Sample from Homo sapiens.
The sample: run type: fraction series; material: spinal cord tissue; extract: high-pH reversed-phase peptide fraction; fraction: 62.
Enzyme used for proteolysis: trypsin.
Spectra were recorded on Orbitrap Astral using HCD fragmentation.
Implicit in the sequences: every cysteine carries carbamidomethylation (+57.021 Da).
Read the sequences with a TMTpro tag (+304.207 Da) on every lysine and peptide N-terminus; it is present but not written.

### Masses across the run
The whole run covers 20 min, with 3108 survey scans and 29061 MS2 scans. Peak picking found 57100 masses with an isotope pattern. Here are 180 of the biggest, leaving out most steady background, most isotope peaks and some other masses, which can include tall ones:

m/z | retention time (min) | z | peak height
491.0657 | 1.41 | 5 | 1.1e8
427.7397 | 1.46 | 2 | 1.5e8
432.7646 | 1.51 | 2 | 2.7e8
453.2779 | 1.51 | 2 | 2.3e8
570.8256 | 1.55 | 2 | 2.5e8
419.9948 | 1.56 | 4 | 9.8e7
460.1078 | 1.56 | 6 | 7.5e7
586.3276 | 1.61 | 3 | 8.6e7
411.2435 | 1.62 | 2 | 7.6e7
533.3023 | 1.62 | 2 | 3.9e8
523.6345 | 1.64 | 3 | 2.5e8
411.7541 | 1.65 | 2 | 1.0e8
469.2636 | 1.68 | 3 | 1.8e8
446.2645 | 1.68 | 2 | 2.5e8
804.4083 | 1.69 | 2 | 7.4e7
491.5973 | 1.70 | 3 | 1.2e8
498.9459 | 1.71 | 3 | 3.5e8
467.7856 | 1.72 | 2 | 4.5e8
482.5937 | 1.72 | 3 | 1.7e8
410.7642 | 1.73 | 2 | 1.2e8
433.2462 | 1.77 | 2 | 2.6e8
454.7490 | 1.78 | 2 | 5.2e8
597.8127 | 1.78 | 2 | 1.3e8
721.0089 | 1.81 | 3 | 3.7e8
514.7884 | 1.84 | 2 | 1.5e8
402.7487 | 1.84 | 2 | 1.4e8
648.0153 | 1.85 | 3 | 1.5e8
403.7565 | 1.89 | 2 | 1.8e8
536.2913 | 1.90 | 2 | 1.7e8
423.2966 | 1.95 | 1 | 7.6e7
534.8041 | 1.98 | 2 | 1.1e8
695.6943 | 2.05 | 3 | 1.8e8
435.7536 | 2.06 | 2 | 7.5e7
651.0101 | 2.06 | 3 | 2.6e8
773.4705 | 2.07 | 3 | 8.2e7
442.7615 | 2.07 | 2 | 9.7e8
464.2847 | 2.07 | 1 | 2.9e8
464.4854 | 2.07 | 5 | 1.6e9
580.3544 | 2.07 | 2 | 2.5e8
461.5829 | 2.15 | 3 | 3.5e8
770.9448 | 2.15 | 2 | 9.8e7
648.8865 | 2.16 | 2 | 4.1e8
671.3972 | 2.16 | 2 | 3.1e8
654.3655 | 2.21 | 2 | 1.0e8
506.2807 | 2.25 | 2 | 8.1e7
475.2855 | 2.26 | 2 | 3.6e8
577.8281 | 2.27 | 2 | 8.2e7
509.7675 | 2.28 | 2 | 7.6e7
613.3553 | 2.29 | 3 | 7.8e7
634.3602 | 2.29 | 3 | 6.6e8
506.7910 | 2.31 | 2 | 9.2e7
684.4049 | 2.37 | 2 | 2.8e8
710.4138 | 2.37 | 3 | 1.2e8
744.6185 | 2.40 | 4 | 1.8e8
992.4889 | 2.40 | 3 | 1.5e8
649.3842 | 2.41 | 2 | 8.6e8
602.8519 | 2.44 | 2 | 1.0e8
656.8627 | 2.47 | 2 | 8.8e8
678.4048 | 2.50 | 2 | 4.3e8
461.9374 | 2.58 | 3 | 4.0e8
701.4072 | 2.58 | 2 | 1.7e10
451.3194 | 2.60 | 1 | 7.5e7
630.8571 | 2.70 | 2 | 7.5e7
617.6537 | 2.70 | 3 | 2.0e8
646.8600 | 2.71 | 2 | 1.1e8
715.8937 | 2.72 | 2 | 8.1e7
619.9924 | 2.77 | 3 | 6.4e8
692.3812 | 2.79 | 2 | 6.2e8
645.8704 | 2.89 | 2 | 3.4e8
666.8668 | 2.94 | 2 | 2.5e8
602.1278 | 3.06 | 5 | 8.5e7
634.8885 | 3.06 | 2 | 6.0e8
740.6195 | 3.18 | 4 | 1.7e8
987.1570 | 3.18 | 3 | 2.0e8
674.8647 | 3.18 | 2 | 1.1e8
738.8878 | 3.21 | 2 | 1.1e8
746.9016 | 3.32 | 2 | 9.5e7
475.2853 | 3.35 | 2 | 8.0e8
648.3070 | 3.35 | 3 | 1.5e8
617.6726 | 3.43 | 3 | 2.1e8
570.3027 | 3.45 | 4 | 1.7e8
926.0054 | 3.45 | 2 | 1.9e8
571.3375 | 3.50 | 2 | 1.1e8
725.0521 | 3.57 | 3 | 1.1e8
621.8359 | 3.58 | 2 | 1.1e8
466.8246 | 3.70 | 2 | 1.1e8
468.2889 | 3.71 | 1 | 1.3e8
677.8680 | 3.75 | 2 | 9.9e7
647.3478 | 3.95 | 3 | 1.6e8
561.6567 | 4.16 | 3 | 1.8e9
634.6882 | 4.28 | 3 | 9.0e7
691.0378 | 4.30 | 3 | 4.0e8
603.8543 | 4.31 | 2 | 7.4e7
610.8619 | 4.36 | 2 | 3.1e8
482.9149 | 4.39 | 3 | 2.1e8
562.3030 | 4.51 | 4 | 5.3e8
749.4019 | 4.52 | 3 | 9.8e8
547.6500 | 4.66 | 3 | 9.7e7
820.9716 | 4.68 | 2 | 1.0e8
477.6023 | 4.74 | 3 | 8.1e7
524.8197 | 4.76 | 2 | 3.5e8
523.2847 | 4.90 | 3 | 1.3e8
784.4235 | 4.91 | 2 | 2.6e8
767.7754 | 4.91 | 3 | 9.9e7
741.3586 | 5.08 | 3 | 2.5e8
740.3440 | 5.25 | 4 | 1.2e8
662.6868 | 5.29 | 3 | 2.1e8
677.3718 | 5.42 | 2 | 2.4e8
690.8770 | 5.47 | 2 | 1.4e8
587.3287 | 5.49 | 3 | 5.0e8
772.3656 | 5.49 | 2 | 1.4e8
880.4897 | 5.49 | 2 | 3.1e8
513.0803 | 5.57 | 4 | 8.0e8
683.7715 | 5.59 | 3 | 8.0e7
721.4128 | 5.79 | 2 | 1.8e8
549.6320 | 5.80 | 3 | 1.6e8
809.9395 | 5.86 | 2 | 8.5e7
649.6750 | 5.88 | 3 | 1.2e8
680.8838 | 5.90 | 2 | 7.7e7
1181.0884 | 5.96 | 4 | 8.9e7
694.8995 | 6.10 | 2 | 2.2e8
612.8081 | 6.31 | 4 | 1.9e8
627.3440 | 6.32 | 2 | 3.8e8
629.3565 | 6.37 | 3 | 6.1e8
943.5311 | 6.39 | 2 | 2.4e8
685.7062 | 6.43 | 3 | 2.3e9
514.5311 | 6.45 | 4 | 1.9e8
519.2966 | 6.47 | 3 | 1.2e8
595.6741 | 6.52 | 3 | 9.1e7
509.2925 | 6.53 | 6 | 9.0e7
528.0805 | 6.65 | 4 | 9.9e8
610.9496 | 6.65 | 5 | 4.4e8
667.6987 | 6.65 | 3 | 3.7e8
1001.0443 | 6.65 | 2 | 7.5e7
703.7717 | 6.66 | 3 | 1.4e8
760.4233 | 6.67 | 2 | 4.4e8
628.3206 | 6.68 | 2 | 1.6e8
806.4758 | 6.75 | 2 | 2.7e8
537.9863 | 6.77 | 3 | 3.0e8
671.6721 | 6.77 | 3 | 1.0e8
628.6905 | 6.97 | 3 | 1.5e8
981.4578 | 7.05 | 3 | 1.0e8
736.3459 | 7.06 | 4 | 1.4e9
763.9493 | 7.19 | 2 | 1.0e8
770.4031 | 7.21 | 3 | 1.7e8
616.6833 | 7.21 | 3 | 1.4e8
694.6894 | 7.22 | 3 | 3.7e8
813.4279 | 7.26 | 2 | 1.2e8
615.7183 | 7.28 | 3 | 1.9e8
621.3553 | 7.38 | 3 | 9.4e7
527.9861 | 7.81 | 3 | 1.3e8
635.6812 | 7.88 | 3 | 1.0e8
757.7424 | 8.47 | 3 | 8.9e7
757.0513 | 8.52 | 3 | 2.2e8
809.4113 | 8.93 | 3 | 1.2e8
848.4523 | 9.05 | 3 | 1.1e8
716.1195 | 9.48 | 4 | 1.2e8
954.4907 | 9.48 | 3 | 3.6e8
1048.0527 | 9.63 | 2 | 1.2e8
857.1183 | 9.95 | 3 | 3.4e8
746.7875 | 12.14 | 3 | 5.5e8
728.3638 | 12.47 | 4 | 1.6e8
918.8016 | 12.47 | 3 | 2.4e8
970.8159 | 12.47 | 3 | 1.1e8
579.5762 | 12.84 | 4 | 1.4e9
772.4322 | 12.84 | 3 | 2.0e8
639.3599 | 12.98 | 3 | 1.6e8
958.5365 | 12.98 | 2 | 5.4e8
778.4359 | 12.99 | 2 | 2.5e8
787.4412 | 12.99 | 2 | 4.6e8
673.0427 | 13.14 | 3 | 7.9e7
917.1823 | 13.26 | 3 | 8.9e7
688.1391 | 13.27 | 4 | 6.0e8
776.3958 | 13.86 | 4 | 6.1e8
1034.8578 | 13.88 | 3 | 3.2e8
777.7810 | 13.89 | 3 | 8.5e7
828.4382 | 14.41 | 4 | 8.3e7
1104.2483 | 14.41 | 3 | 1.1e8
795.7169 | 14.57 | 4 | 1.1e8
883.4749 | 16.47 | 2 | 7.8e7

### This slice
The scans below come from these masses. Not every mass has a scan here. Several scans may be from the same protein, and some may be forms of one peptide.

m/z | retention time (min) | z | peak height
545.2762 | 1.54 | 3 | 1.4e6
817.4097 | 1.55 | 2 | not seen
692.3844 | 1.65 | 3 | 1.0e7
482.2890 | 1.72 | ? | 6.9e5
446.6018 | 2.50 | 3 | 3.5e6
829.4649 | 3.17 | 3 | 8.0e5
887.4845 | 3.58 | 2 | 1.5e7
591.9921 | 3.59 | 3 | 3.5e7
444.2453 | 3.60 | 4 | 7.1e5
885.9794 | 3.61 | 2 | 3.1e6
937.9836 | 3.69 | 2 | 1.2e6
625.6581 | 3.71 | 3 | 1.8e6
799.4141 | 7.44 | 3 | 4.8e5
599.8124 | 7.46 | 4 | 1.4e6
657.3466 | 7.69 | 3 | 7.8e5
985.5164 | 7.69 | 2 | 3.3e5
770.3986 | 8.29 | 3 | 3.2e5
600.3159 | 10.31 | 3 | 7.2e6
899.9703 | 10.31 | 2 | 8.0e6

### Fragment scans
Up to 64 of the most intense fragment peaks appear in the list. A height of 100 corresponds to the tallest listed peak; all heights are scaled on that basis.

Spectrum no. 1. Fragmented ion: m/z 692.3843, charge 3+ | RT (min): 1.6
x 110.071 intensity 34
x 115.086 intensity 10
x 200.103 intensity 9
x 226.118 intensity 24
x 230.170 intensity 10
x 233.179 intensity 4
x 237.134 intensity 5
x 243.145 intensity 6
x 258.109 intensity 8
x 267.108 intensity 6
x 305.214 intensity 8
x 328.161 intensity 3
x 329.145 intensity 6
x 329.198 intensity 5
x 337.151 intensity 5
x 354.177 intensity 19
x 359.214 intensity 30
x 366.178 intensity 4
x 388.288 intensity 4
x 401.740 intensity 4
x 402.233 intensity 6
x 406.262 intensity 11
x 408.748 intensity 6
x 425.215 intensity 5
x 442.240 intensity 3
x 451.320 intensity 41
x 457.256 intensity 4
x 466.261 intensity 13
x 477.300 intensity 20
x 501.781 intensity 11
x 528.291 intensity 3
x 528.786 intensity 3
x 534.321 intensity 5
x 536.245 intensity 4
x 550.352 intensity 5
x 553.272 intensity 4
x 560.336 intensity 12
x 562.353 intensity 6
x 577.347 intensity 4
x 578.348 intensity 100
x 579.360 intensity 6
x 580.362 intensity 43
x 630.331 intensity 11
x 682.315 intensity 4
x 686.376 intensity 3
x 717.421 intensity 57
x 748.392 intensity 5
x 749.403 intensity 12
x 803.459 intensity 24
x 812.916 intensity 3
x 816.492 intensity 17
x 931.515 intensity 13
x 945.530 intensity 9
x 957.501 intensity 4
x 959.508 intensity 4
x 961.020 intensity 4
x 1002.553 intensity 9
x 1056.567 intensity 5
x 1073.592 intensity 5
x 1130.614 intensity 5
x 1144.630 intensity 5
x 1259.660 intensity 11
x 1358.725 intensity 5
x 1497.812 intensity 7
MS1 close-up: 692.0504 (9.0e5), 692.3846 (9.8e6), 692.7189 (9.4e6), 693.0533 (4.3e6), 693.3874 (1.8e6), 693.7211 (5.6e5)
What each peak is: b3 (578.348) | y3 (717.421) | y2 (580.362) | y1 (451.320) | imm. H (110.071) | y3²⁺ (359.214) | b5 (803.459) | int. PQ (226.118) | b2 (477.300) | int. PQQ (354.177) | y4 (816.492) | b6 (931.515) | y10²⁺ (749.403) | b3-H2O (560.336) | b1 (406.262) | b9 (1259.660) | int. QA (200.103) | b7 (1002.553) | y5 (945.530) | int. QE (258.109) | cleaved tag (305.214) | y10 (1497.812) | y2-H2O (562.353) | int. AQE (329.145) | y4²⁺ (408.748) | int. HE (267.108) | b8 (1130.614) | int. PQQA (425.215) | b11²⁺ (748.392) | int. VH (237.134) | y7 (1144.630) | y6-NH3 (1056.567) | a3 (550.352) | b10 (1358.725) | y6 (1073.592) | int. EVH (366.178) | int. PQQAQ (553.272) | int. PQQAQE (682.315) | y6-NH3²⁺ (528.786) | b12²⁺ (812.916) | int. QQA (328.161) | precursor-H2O³⁺ (686.376) | y6-H2O²⁺ (528.291)
Best candidate: TATPQQAQEVHEK, 99%

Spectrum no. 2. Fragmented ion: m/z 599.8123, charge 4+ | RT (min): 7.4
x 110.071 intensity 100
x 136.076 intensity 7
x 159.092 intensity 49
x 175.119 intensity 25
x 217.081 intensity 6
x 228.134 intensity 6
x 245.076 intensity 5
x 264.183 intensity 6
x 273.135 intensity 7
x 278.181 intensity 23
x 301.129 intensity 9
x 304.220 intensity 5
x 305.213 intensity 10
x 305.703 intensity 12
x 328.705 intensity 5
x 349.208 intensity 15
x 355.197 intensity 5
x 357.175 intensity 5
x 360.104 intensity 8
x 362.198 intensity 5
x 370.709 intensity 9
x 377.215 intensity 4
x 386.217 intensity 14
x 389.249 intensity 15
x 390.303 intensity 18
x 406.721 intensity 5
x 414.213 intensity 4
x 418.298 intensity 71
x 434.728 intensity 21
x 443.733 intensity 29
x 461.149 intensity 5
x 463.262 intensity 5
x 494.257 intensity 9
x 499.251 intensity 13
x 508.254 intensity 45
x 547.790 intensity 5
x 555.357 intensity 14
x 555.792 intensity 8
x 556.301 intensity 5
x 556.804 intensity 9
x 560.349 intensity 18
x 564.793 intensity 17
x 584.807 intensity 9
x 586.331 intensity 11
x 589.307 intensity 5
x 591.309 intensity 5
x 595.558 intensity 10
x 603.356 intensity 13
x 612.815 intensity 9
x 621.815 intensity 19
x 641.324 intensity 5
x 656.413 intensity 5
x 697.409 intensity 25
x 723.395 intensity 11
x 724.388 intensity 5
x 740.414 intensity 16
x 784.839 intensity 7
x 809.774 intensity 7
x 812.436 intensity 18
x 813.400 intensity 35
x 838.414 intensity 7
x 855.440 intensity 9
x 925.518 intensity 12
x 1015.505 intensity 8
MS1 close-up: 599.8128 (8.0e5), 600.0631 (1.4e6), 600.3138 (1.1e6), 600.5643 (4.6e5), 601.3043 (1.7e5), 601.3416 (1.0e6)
What each peak is: imm. H (110.071) | b1 (418.298) | imm. W (159.092) | b6²⁺ (508.254) | y13²⁺ (813.400) | b5²⁺ (443.733) | y1 (175.119) | b2²⁺ (278.181) | b5-H2O²⁺ (434.728) | b8²⁺ (621.815) | a1 (390.303) | b7²⁺ (564.793) | y6 (740.414) | y3 (389.249) | b2 (555.357) | b4²⁺ (386.217) | y5 (603.356) | b6-H2O²⁺ (499.251) | y5-NH3 (586.331) | y6-NH3 (723.395) | precursor-NH3⁴⁺ (595.558) | cleaved tag (305.213) | y7 (855.440) | b8-H2O²⁺ (612.815) | y6²⁺ (370.709) | int. NW (301.129) | b7-H2O²⁺ (555.792) | int. DDE (360.104) | b6 (1015.505) | y7-NH3 (838.414) | int. NW-CO (273.135) | int. TD (217.081) | int. LN (228.134) | y6-NH3²⁺ (362.198) | int. TDDE (461.149) | b3²⁺ (328.705) | int. ELN (357.175) | int. DE (245.076) | b4-H2O²⁺ (377.215) | int. LNW (414.213)
Best candidate: LHTDDELNWLDHGR(+0.98)TLR, 90%

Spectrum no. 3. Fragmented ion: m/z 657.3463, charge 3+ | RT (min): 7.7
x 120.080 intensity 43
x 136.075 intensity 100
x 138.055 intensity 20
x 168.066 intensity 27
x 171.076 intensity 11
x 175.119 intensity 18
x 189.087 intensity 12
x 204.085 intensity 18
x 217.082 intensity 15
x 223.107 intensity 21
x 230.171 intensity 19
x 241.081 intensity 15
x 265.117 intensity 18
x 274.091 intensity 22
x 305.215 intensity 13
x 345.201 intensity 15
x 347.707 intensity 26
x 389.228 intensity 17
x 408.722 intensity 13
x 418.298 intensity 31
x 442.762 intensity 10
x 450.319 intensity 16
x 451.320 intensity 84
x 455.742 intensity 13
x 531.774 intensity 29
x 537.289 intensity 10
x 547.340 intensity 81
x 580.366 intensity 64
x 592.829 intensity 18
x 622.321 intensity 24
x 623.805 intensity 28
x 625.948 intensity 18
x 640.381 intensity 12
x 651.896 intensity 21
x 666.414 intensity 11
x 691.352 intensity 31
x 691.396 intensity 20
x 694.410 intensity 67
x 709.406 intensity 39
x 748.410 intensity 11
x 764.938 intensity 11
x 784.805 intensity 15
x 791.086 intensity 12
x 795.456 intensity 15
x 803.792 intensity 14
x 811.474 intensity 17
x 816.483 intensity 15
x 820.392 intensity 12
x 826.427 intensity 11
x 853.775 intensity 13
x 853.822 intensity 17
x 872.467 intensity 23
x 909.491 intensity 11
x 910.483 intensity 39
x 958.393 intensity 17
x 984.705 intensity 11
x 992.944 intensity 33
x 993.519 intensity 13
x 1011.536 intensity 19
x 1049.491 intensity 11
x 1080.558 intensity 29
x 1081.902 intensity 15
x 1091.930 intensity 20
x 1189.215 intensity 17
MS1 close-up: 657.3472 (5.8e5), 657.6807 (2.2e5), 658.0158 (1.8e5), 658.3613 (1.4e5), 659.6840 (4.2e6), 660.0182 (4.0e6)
What each peak is: imm. Y (136.075) | y1 (451.320) | b2 (547.340) | b3 (694.410) | y2 (580.366) | imm. F (120.080) | b5 (910.483) | y3 (709.406) | b1 (418.298) | b7-H2O (1080.558) | y4 (872.467) | y3-H2O (691.396) | b6 (1011.536) | int. TD (217.082) | b4 (795.456) | cleaved tag (305.215) | b6-H2O (993.519) | int. TS (189.087) | a3 (666.414) | int. TS-H2O (171.076)
Best candidate: LEFTDTSYEEK, 99%

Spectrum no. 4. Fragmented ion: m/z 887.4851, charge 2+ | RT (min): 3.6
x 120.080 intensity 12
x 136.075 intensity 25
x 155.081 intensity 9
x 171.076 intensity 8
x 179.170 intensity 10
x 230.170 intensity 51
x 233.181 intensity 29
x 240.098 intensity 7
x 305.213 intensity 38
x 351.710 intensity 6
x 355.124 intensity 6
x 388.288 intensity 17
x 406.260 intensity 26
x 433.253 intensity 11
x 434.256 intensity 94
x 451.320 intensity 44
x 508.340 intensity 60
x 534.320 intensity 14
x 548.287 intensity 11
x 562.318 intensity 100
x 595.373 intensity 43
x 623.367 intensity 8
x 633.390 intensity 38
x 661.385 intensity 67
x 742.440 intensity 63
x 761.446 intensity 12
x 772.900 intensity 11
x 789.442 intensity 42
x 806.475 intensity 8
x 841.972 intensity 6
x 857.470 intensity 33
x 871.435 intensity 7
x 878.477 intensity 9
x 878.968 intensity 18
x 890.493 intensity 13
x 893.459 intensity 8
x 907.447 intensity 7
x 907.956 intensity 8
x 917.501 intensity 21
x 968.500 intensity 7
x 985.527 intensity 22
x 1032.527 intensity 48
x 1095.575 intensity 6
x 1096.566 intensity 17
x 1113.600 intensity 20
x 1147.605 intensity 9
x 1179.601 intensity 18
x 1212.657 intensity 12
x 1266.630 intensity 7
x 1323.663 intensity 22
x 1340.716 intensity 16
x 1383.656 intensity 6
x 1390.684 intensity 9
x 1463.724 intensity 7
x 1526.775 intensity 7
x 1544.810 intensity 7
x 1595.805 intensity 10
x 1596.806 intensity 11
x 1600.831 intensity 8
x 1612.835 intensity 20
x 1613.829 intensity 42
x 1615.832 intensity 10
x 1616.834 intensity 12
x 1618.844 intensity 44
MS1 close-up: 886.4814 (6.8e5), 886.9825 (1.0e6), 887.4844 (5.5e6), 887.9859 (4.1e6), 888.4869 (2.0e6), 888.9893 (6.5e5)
What each peak is: b2 (562.318) | b1 (434.256) | b3 (661.385) | y4 (742.440) | y2 (508.340) | b6 (1032.527) | y1 (451.320) | y3 (595.373) | b4 (789.442) | a3 (633.390) | cleaved tag (305.213) | y5 (857.470) | a1 (406.260) | b9 (1323.663) | y6 (985.527) | b5 (917.501) | precursor-NH3²⁺ (878.968) | b7 (1179.601) | y7-NH3 (1096.566) | y9 (1340.716) | a2 (534.320) | imm. F (120.080) | y8 (1212.657) | a4 (761.446) | y7-H2O²⁺ (548.287) | precursor-H2O²⁺ (878.477) | y6-NH3 (968.500) | b8 (1266.630) | y7-H2O (1095.575)
Best candidate: EQVQQDFSGK, 99%

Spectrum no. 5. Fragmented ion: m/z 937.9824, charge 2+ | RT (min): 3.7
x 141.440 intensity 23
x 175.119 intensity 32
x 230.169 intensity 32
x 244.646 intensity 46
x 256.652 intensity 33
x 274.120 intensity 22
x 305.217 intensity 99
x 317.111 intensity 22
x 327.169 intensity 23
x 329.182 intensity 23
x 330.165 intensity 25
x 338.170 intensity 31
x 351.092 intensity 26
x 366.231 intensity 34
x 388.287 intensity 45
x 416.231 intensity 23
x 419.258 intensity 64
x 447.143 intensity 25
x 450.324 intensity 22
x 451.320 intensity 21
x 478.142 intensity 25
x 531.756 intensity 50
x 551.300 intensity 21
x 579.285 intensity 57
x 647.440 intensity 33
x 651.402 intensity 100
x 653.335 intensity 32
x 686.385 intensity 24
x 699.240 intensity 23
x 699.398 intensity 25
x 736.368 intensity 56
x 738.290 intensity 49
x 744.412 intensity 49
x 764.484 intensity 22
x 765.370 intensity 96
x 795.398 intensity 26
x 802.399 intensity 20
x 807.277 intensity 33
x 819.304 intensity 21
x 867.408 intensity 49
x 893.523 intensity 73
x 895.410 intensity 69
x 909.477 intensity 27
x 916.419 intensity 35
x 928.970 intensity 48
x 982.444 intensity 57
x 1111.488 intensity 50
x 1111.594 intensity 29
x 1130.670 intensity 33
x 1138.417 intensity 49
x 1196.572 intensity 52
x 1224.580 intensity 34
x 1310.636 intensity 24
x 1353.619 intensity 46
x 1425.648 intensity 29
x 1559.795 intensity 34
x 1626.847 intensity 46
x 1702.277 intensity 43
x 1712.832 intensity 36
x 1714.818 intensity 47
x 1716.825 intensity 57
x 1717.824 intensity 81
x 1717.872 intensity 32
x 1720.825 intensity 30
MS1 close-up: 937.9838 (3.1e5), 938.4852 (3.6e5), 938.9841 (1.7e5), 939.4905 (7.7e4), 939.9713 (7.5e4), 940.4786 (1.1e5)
What each peak is: y3 (651.402) | cleaved tag (305.217) | y5 (893.523) | b5 (895.410) | b1 (419.258) | b6 (982.444) | b2 (579.285) | a8 (1196.572) | b7 (1111.488) | precursor-H2O²⁺ (928.970) | b9 (1353.619) | b8 (1224.580) | y7 (1111.594) | int. SEI (330.165) | y4 (764.484) | y1 (451.320) | a2 (551.300)
Best candidate: NCGQMSEIEAK, 99%

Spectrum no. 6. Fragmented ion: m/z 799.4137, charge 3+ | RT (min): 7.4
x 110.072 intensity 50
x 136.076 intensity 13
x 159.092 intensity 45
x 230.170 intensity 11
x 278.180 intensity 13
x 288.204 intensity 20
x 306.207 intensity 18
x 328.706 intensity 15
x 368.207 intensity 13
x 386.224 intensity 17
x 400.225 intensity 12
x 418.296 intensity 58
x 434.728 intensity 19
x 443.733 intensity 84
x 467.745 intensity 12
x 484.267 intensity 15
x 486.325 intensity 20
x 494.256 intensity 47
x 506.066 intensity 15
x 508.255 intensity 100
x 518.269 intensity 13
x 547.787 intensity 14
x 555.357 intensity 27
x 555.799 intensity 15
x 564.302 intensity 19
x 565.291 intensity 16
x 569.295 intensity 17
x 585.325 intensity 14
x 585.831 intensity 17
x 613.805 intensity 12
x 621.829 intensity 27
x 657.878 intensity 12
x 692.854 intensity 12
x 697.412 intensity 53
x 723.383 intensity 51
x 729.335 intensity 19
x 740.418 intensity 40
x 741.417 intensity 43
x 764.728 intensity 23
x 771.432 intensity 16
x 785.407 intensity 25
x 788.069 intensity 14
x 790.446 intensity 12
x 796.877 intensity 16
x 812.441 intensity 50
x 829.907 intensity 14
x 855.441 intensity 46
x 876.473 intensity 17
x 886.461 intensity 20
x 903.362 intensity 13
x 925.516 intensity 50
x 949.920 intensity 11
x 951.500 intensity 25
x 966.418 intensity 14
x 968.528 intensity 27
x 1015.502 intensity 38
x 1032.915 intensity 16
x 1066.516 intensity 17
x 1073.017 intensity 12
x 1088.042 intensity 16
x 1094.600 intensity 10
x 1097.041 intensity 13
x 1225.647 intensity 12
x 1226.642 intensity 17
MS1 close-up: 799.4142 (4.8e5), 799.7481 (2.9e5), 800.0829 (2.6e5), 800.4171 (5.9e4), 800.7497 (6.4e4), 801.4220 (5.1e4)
Same neutral mass as scan 2, at another charge and at about the same time. Recurring here: scan 2's b2²⁺, b3²⁺, b4²⁺, b5²⁺, b6, b6²⁺, y6 and y7.
What each peak is: b6²⁺ (508.255) | b5²⁺ (443.733) | b1 (418.296) | y6-NH3 (723.383) | imm. H (110.072) | y7 (855.441) | imm. W (159.092) | y6 (740.418) | b6 (1015.502) | y8 (968.528) | b2 (555.357) | y8-NH3 (951.500) | y2 (288.204) | b5 (886.461) | b5-H2O²⁺ (434.728) | b4²⁺ (386.224) | y9-NH3²⁺ (569.295) | b4 (771.432) | b3²⁺ (328.706) | b2²⁺ (278.180)
Best candidate: LHTDDELNWLDHGR(+0.98)TLR, 90%

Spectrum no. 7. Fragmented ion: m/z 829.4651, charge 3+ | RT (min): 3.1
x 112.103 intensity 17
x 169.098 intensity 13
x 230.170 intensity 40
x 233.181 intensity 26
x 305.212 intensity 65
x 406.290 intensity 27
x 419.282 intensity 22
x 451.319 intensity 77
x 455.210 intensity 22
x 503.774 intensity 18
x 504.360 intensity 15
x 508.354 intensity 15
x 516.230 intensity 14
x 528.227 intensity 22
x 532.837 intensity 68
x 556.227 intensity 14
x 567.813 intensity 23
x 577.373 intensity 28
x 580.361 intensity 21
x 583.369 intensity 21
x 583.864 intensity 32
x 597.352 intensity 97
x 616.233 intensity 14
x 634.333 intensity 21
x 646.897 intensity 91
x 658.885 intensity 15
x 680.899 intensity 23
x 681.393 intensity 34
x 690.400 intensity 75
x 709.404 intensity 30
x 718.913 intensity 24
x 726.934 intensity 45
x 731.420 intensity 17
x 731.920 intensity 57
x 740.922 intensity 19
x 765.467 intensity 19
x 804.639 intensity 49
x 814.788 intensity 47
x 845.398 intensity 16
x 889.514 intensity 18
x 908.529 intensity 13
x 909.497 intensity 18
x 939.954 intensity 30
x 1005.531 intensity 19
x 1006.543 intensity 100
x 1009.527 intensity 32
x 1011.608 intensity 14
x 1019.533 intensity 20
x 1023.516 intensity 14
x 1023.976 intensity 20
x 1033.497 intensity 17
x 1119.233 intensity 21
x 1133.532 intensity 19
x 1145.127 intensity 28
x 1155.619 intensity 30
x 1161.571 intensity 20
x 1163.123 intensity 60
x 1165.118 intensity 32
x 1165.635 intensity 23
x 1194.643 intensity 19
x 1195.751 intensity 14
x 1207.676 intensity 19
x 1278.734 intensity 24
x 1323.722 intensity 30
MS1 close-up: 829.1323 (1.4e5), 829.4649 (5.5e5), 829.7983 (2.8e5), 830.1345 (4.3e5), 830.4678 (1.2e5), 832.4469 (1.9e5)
What each peak is: y6 (1006.543) | b5²⁺ (597.352) | b6²⁺ (646.897) | y1 (451.319) | b7²⁺ (690.400) | b4²⁺ (532.837) | cleaved tag (305.212) | b8-H2O²⁺ (731.920) | b7-H2O²⁺ (681.393) | b13-H2O²⁺ (1009.527) | y3 (709.404) | int. PEEV (455.210) | y2 (580.361) | b8²⁺ (740.922) | y6²⁺ (503.774) | y5 (909.497) | int. PAEEE (556.227)
Best candidate: KTPEEVSTPAEEEK, 99%

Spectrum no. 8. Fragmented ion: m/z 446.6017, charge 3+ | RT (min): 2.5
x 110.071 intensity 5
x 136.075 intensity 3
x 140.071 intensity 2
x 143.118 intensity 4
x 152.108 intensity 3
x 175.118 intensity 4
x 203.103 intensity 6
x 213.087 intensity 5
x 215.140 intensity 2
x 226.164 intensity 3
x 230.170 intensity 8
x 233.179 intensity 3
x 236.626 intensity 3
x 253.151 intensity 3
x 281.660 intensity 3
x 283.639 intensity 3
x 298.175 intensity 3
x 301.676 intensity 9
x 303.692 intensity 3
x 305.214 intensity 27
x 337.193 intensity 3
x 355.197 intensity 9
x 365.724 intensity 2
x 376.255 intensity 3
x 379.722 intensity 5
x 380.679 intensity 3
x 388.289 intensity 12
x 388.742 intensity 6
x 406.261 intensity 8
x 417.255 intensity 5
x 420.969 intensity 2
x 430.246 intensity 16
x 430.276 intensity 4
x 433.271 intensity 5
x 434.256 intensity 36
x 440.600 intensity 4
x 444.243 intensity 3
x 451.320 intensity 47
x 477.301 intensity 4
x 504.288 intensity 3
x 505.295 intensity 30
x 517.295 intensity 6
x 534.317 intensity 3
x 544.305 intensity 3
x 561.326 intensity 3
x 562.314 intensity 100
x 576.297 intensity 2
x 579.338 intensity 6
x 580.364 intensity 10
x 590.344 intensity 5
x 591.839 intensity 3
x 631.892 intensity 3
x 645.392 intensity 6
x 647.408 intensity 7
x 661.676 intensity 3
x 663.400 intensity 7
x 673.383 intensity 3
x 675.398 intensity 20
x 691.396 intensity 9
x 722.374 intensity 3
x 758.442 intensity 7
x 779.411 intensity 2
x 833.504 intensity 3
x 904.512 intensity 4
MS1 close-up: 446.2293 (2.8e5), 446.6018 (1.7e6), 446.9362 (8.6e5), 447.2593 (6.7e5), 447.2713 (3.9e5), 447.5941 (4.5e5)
What each peak is: b3 (562.314) | y1 (451.320) | b1 (434.256) | b2 (505.295) | cleaved tag (305.214) | b4 (675.398) | y2 (580.364) | a1 (406.261) | b5 (758.442) | a4 (647.408) | y3 (663.400) | y4²⁺ (388.742) | y3-H2O (645.392) | y5²⁺ (417.255) | int. T(-18.01)E (213.087) | precursor-H2O³⁺ (440.600) | a2 (477.301) | b3-H2O (544.305) | a3 (534.317) | y1²⁺ (226.164) | y5 (833.504)
Best candidate: EAGIT(-18.01)EK, 90%

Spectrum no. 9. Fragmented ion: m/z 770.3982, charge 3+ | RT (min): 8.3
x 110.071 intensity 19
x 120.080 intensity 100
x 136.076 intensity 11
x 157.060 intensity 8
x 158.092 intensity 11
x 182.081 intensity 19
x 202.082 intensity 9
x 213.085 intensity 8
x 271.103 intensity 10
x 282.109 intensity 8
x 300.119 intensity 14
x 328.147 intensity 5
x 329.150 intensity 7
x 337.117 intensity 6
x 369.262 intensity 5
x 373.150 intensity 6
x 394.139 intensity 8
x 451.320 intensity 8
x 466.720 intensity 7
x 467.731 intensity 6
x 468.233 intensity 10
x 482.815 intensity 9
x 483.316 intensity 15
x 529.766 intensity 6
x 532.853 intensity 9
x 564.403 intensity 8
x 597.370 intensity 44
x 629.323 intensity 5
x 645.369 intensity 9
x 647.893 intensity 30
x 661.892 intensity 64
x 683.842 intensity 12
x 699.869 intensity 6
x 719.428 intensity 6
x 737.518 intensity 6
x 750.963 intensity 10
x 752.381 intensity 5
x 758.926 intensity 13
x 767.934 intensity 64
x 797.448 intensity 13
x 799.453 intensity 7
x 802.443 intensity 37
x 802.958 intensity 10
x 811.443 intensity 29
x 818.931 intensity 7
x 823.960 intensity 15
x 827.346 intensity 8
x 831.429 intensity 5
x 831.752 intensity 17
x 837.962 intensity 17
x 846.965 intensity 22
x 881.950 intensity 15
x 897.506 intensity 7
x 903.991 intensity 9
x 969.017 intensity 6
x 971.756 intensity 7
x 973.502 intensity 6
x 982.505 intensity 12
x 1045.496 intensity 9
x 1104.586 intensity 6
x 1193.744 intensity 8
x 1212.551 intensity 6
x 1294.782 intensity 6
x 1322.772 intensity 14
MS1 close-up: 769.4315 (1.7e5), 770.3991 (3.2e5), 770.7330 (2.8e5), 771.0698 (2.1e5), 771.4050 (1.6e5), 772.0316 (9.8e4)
What each peak is: imm. F (120.080) | b8²⁺ (767.934) | b6²⁺ (661.892) | b5²⁺ (597.370) | b9-H2O²⁺ (802.443) | b9²⁺ (811.443) | b10²⁺ (846.965) | y1 (182.081) | b10-H2O²⁺ (837.962) | b3²⁺ (483.316) | int. PDS (300.119) | b6 (1322.772) | b8-H2O²⁺ (758.926) | b13-NH3²⁺ (982.505) | imm. Y (136.076) | b4²⁺ (532.853) | int. NS (202.082) | b11²⁺ (903.991) | int. PD (213.085) | int. PDS-H2O (282.109) | b5 (1193.744) | y2 (329.150) | b1 (737.518) | a6 (1294.782) | b1²⁺ (369.262)
Best candidate: KLDVEEPDSANSSFY, 99%

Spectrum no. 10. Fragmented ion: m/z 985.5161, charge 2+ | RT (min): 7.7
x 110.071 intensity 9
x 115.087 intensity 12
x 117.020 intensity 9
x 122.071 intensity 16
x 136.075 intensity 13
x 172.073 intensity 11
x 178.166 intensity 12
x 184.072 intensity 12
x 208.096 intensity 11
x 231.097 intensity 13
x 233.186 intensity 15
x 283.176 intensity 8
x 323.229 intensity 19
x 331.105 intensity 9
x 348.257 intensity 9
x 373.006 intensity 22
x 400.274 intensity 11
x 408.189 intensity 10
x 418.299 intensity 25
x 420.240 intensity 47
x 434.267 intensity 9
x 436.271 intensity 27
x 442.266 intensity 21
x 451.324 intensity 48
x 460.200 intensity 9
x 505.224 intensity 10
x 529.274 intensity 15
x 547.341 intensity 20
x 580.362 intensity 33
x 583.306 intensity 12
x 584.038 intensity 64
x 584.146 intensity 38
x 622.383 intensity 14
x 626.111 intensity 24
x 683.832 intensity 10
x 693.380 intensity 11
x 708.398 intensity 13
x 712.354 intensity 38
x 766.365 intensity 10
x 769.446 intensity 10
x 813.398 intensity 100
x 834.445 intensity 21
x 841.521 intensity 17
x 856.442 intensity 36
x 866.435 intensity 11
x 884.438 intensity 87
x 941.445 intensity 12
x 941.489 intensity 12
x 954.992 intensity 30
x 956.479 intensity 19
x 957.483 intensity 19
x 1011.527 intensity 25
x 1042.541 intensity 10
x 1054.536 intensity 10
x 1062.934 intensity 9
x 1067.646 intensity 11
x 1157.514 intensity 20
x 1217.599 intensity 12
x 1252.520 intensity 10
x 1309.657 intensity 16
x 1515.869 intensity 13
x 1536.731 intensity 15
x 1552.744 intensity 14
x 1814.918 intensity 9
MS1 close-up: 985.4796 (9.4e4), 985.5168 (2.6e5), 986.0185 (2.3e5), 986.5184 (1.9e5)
The same neutral mass as scan 3, at another charge and at about the same time. The peaks in common include that scan's b1, b2, b6, y1 and y2.
What each peak is: y1 (451.324) | y9²⁺ (712.354) | y2 (580.362) | b6 (1011.527) | b1 (418.299) | b2 (547.341) | y10 (1552.744) | imm. Y (136.075) | y5-H2O (941.489) | y6-H2O (1042.541)
Best candidate: LEFTDTSYEEK, 98%

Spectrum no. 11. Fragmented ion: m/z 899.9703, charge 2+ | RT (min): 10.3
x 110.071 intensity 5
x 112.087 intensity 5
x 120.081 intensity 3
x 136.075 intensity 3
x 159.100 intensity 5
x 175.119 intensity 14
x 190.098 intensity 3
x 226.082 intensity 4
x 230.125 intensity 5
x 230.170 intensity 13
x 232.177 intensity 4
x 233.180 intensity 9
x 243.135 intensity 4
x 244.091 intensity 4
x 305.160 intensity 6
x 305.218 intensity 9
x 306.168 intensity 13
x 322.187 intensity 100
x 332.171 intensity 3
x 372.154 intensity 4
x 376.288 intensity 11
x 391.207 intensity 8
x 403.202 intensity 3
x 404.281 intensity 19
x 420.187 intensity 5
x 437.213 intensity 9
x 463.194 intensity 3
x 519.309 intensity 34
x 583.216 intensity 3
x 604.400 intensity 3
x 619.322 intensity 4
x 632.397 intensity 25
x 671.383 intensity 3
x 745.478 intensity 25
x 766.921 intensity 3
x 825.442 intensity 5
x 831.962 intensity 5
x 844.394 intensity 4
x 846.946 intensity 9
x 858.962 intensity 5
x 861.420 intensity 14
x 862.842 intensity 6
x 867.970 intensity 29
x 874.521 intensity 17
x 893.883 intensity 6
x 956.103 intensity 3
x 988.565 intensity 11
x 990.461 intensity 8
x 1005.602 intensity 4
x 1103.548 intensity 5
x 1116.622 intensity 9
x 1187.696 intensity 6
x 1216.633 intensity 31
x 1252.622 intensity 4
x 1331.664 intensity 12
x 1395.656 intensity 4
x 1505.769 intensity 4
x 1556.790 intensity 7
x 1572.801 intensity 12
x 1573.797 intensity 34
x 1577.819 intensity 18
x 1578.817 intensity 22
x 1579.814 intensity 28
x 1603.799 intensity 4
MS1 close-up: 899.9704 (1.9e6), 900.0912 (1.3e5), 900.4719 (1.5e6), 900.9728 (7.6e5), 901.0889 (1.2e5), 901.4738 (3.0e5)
What each peak is: y2 (322.187) | b2 (519.309) | y10-CH4SO (1216.633) | precursor-CH4SO²⁺ (867.970) | b4 (745.478) | b3 (632.397) | b1 (404.281) | b5 (874.521) | y7-CH4SO (861.420) | y1 (175.119) | y11-CH4SO (1331.664) | a1 (376.288) | b6 (988.565) | y3 (437.213) | b7 (1116.622) | y8-CH4SO (990.461) | y2-NH3 (305.160) | y9-CH4SO (1103.548) | imm. R-NH3 (112.087) | y3-NH3 (420.187) | int. EN-H2O (226.082) | y11 (1395.656) | int. IE (243.135) | int. ENQ (372.154) | y5-CH4SO (619.322) | int. EN (244.091) | a3 (604.400) | imm. F (120.081)
Best candidate: VDIIENQVM(+15.99)DFR, 99%

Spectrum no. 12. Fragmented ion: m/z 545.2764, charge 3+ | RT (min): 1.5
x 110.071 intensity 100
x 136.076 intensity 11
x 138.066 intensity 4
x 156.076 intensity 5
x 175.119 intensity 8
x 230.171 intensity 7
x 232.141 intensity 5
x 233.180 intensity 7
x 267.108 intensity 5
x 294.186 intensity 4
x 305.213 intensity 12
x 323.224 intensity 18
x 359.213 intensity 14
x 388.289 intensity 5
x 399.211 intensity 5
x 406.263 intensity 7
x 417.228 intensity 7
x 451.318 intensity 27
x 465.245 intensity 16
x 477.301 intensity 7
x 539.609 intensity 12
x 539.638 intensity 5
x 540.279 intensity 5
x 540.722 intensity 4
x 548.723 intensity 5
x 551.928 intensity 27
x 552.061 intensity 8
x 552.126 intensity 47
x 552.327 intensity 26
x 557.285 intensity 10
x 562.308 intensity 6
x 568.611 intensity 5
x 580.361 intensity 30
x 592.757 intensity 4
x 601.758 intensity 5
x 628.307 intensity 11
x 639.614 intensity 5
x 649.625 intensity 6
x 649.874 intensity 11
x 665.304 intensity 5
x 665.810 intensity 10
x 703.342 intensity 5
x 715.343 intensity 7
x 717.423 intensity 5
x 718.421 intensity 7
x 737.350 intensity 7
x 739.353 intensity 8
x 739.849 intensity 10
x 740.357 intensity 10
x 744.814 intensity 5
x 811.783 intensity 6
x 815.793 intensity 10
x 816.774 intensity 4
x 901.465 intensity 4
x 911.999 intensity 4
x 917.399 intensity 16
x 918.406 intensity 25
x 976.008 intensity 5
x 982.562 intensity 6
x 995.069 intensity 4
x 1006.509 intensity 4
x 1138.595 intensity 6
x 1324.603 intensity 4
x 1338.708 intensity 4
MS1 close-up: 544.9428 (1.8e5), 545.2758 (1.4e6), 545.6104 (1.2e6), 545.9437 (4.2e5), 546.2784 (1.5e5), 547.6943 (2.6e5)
What each peak is: imm. H (110.071) | y2 (580.361) | y1 (451.318) | b5 (917.399) | b1 (465.245) | y3²⁺ (359.213) | cleaved tag (305.213) | imm. Y (136.076) | b2 (628.307) | b3 (715.343) | y3 (717.423) | y6 (1006.509) | y5-H2O (901.465)
Best candidate: CYSSDHEK, 99%

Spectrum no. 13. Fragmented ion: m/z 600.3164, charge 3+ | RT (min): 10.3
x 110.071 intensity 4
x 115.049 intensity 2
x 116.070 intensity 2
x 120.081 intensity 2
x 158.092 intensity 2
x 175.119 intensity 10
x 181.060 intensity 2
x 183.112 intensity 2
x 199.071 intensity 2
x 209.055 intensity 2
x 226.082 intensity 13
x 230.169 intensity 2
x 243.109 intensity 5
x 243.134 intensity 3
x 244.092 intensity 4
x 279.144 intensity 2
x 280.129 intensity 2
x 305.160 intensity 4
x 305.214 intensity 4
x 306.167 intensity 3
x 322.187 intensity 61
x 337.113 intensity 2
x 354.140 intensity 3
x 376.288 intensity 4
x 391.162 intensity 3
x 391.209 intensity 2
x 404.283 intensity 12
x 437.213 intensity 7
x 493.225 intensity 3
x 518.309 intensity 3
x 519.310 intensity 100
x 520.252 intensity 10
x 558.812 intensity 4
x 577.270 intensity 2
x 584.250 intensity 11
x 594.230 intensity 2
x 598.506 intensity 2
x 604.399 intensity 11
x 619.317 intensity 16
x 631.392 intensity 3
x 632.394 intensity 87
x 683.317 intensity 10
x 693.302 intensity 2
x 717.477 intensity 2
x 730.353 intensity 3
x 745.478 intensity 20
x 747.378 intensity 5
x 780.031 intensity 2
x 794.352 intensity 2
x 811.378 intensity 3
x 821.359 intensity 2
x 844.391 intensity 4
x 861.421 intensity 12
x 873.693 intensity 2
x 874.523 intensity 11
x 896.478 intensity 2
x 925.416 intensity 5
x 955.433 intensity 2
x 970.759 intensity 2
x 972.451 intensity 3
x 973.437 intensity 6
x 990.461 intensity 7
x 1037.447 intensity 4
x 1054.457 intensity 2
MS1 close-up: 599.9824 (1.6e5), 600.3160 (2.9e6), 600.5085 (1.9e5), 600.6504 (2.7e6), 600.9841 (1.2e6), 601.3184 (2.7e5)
The same neutral mass as scan 11, at another charge and at about the same time. Recurring here: scan 11's b1, b2, b3, b4, b5, y1, y2 and y3.
What each peak is: b2 (519.310) | b3 (632.394) | y2 (322.187) | b4 (745.478) | y5-CH4SO (619.317) | int. EN-H2O (226.082) | b1 (404.283) | y7-CH4SO (861.421) | b5 (874.523) | y4 (584.250) | a3 (604.399) | y1 (175.119) | y4-CH4SO (520.252) | y5 (683.317) | y3 (437.213) | y8-CH4SO (990.461) | y7 (925.416) | int. NQ (243.109) | y6-CH4SO (747.378) | y2-NH3 (305.160) | cleaved tag (305.214) | int. EN (244.092) | a1 (376.288) | y6 (811.378) | int. IE (243.134) | imm. F (120.081) | y8 (1054.457) | y1-NH3 (158.092) | y6-NH3 (794.352)
Best candidate: VDIIENQVM(+15.99)DFR, 99%

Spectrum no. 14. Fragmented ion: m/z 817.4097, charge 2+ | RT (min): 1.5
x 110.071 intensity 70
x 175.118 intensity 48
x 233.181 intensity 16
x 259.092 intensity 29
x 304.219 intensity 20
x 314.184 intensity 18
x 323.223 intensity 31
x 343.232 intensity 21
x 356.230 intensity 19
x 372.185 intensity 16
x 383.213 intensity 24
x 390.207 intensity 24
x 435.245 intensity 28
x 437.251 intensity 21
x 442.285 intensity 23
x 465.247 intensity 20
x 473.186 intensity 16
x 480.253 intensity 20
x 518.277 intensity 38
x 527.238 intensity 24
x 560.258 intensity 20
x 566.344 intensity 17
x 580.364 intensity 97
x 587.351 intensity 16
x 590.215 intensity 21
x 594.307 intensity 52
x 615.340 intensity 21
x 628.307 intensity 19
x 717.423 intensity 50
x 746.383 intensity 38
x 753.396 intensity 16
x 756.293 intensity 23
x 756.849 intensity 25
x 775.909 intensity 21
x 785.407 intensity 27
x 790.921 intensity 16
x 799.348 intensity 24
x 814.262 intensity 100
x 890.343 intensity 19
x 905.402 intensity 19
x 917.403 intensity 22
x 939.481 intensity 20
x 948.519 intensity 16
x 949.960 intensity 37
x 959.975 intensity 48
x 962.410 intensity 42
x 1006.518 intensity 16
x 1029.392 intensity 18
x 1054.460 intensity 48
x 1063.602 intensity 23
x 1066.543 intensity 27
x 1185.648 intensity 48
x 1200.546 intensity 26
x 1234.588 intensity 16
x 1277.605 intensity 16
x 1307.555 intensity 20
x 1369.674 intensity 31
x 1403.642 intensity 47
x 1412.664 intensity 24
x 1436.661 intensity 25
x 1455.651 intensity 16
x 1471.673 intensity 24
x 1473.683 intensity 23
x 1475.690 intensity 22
Same neutral mass as scan 12, at another charge and at about the same time. Shared peaks include that scan's b1, b2, b5, y2, y3 and y6.
What each peak is: y2 (580.364) | imm. H (110.071) | y3 (717.423) | b6 (1054.460) | b5 (917.403) | a1 (437.251) | b1 (465.247) | b2 (628.307) | y6 (1006.518)
Best candidate: CYSSDHEK, 90%

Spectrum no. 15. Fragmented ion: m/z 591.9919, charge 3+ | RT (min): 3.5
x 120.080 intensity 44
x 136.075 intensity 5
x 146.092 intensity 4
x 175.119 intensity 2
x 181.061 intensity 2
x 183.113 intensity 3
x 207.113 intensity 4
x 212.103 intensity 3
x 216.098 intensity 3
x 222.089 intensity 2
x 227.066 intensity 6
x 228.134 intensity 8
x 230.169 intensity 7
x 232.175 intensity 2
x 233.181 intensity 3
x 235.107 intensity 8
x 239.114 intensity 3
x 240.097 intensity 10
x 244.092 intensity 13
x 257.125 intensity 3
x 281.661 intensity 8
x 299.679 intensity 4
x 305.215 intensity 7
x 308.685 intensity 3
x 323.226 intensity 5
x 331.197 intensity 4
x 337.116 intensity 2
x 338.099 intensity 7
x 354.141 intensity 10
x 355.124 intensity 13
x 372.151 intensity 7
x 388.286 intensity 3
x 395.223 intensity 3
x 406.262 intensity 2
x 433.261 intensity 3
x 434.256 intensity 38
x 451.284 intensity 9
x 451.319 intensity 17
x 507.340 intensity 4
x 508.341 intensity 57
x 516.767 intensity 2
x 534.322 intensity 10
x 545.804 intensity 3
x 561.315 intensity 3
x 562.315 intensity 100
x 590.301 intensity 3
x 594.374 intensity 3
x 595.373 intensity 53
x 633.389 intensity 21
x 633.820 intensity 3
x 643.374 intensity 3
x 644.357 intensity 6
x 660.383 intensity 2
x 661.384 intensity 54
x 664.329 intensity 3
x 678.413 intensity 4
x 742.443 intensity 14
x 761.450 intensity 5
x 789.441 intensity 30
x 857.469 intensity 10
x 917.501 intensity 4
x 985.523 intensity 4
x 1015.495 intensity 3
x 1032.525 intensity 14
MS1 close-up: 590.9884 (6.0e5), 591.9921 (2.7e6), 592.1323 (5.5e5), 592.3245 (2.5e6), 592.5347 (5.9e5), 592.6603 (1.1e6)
Same neutral mass as scan 4, in a different charge state and at about the same time. Recurring here: scan 4's b5, b6, y1, y2, y3, y4, y5 and y6.
What each peak is: b2 (562.315) | y2 (508.341) | b3 (661.384) | y3 (595.373) | imm. F (120.080) | b1 (434.256) | b4 (789.441) | a3 (633.389) | y1 (451.319) | b6 (1032.525) | y4 (742.443) | int. QD (244.092) | y5 (857.469) | a2 (534.322) | int. QV (228.134) | int. FS (235.107) | cleaved tag (305.215) | int. QQD (372.151) | b3-NH3 (644.357) | a4 (761.450) | int. FS-CO (207.113) | b5 (917.501) | y6 (985.523) | int. QQ (257.125) | int. QD-CO (216.098) | b6-NH3 (1015.495) | b3-H2O (643.374) | a1 (406.262)
Best candidate: EQVQQDFSGK, 99%

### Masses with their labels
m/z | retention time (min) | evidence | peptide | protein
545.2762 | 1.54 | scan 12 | CYSSDHEK | GSTM3
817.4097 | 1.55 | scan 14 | CYSSDHEK | GSTM3
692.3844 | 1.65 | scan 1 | TATPQQAQEVHEK | TPI1
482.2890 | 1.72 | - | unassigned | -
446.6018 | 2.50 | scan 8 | EAGIT(-18.01)EK | TPI1
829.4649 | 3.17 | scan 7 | KTPEEVSTPAEEEK | ANK2
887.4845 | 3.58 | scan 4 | EQVQQDFSGK | ANK2
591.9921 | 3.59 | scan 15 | EQVQQDFSGK | ANK2
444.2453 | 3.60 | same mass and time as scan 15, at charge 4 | EQVQQDFSGK | ANK2
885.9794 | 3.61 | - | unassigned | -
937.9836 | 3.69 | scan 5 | NCGQMSEIEAK | TLN1
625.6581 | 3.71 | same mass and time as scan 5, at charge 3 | NCGQMSEIEAK | TLN1
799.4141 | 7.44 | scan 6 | LHTDDELNWLDHGR(+0.98)TLR | TLN1
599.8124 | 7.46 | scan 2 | LHTDDELNWLDHGR(+0.98)TLR | TLN1
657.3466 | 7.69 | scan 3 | LEFTDTSYEEK | GSTM3
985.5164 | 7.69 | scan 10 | LEFTDTSYEEK | GSTM3
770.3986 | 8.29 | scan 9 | KLDVEEPDSANSSFY | NUMA1
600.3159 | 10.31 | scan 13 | VDIIENQVM(+15.99)DFR | GSTM3
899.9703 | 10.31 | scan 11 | VDIIENQVM(+15.99)DFR | GSTM3

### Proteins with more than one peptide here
- Scans 1 and 8: 2 peptides of Triosephosphate isomerase (TPI1, P60174). These scans cover residues 136-142 and 176-188 of its 249 residues.
- Scans 2, 5 and 6: 2 peptides of Talin-1 (TLN1, Q9Y490). These scans cover residues 165-181 and 285-295 of its 2541 residues.
- Scans 3, 10, 11, 12, 13 and 14: 3 peptides of Glutathione S-transferase Mu 3 (GSTM3, P21266). These scans cover residues 25-35, 101-112 and 119-126 of its 225 residues.
- Scans 4, 7 and 15: 2 peptides of Ankyrin-2 (ANK2, Q01484). These scans cover residues 3747-3756 and 3796-3809 of its 3957 residues.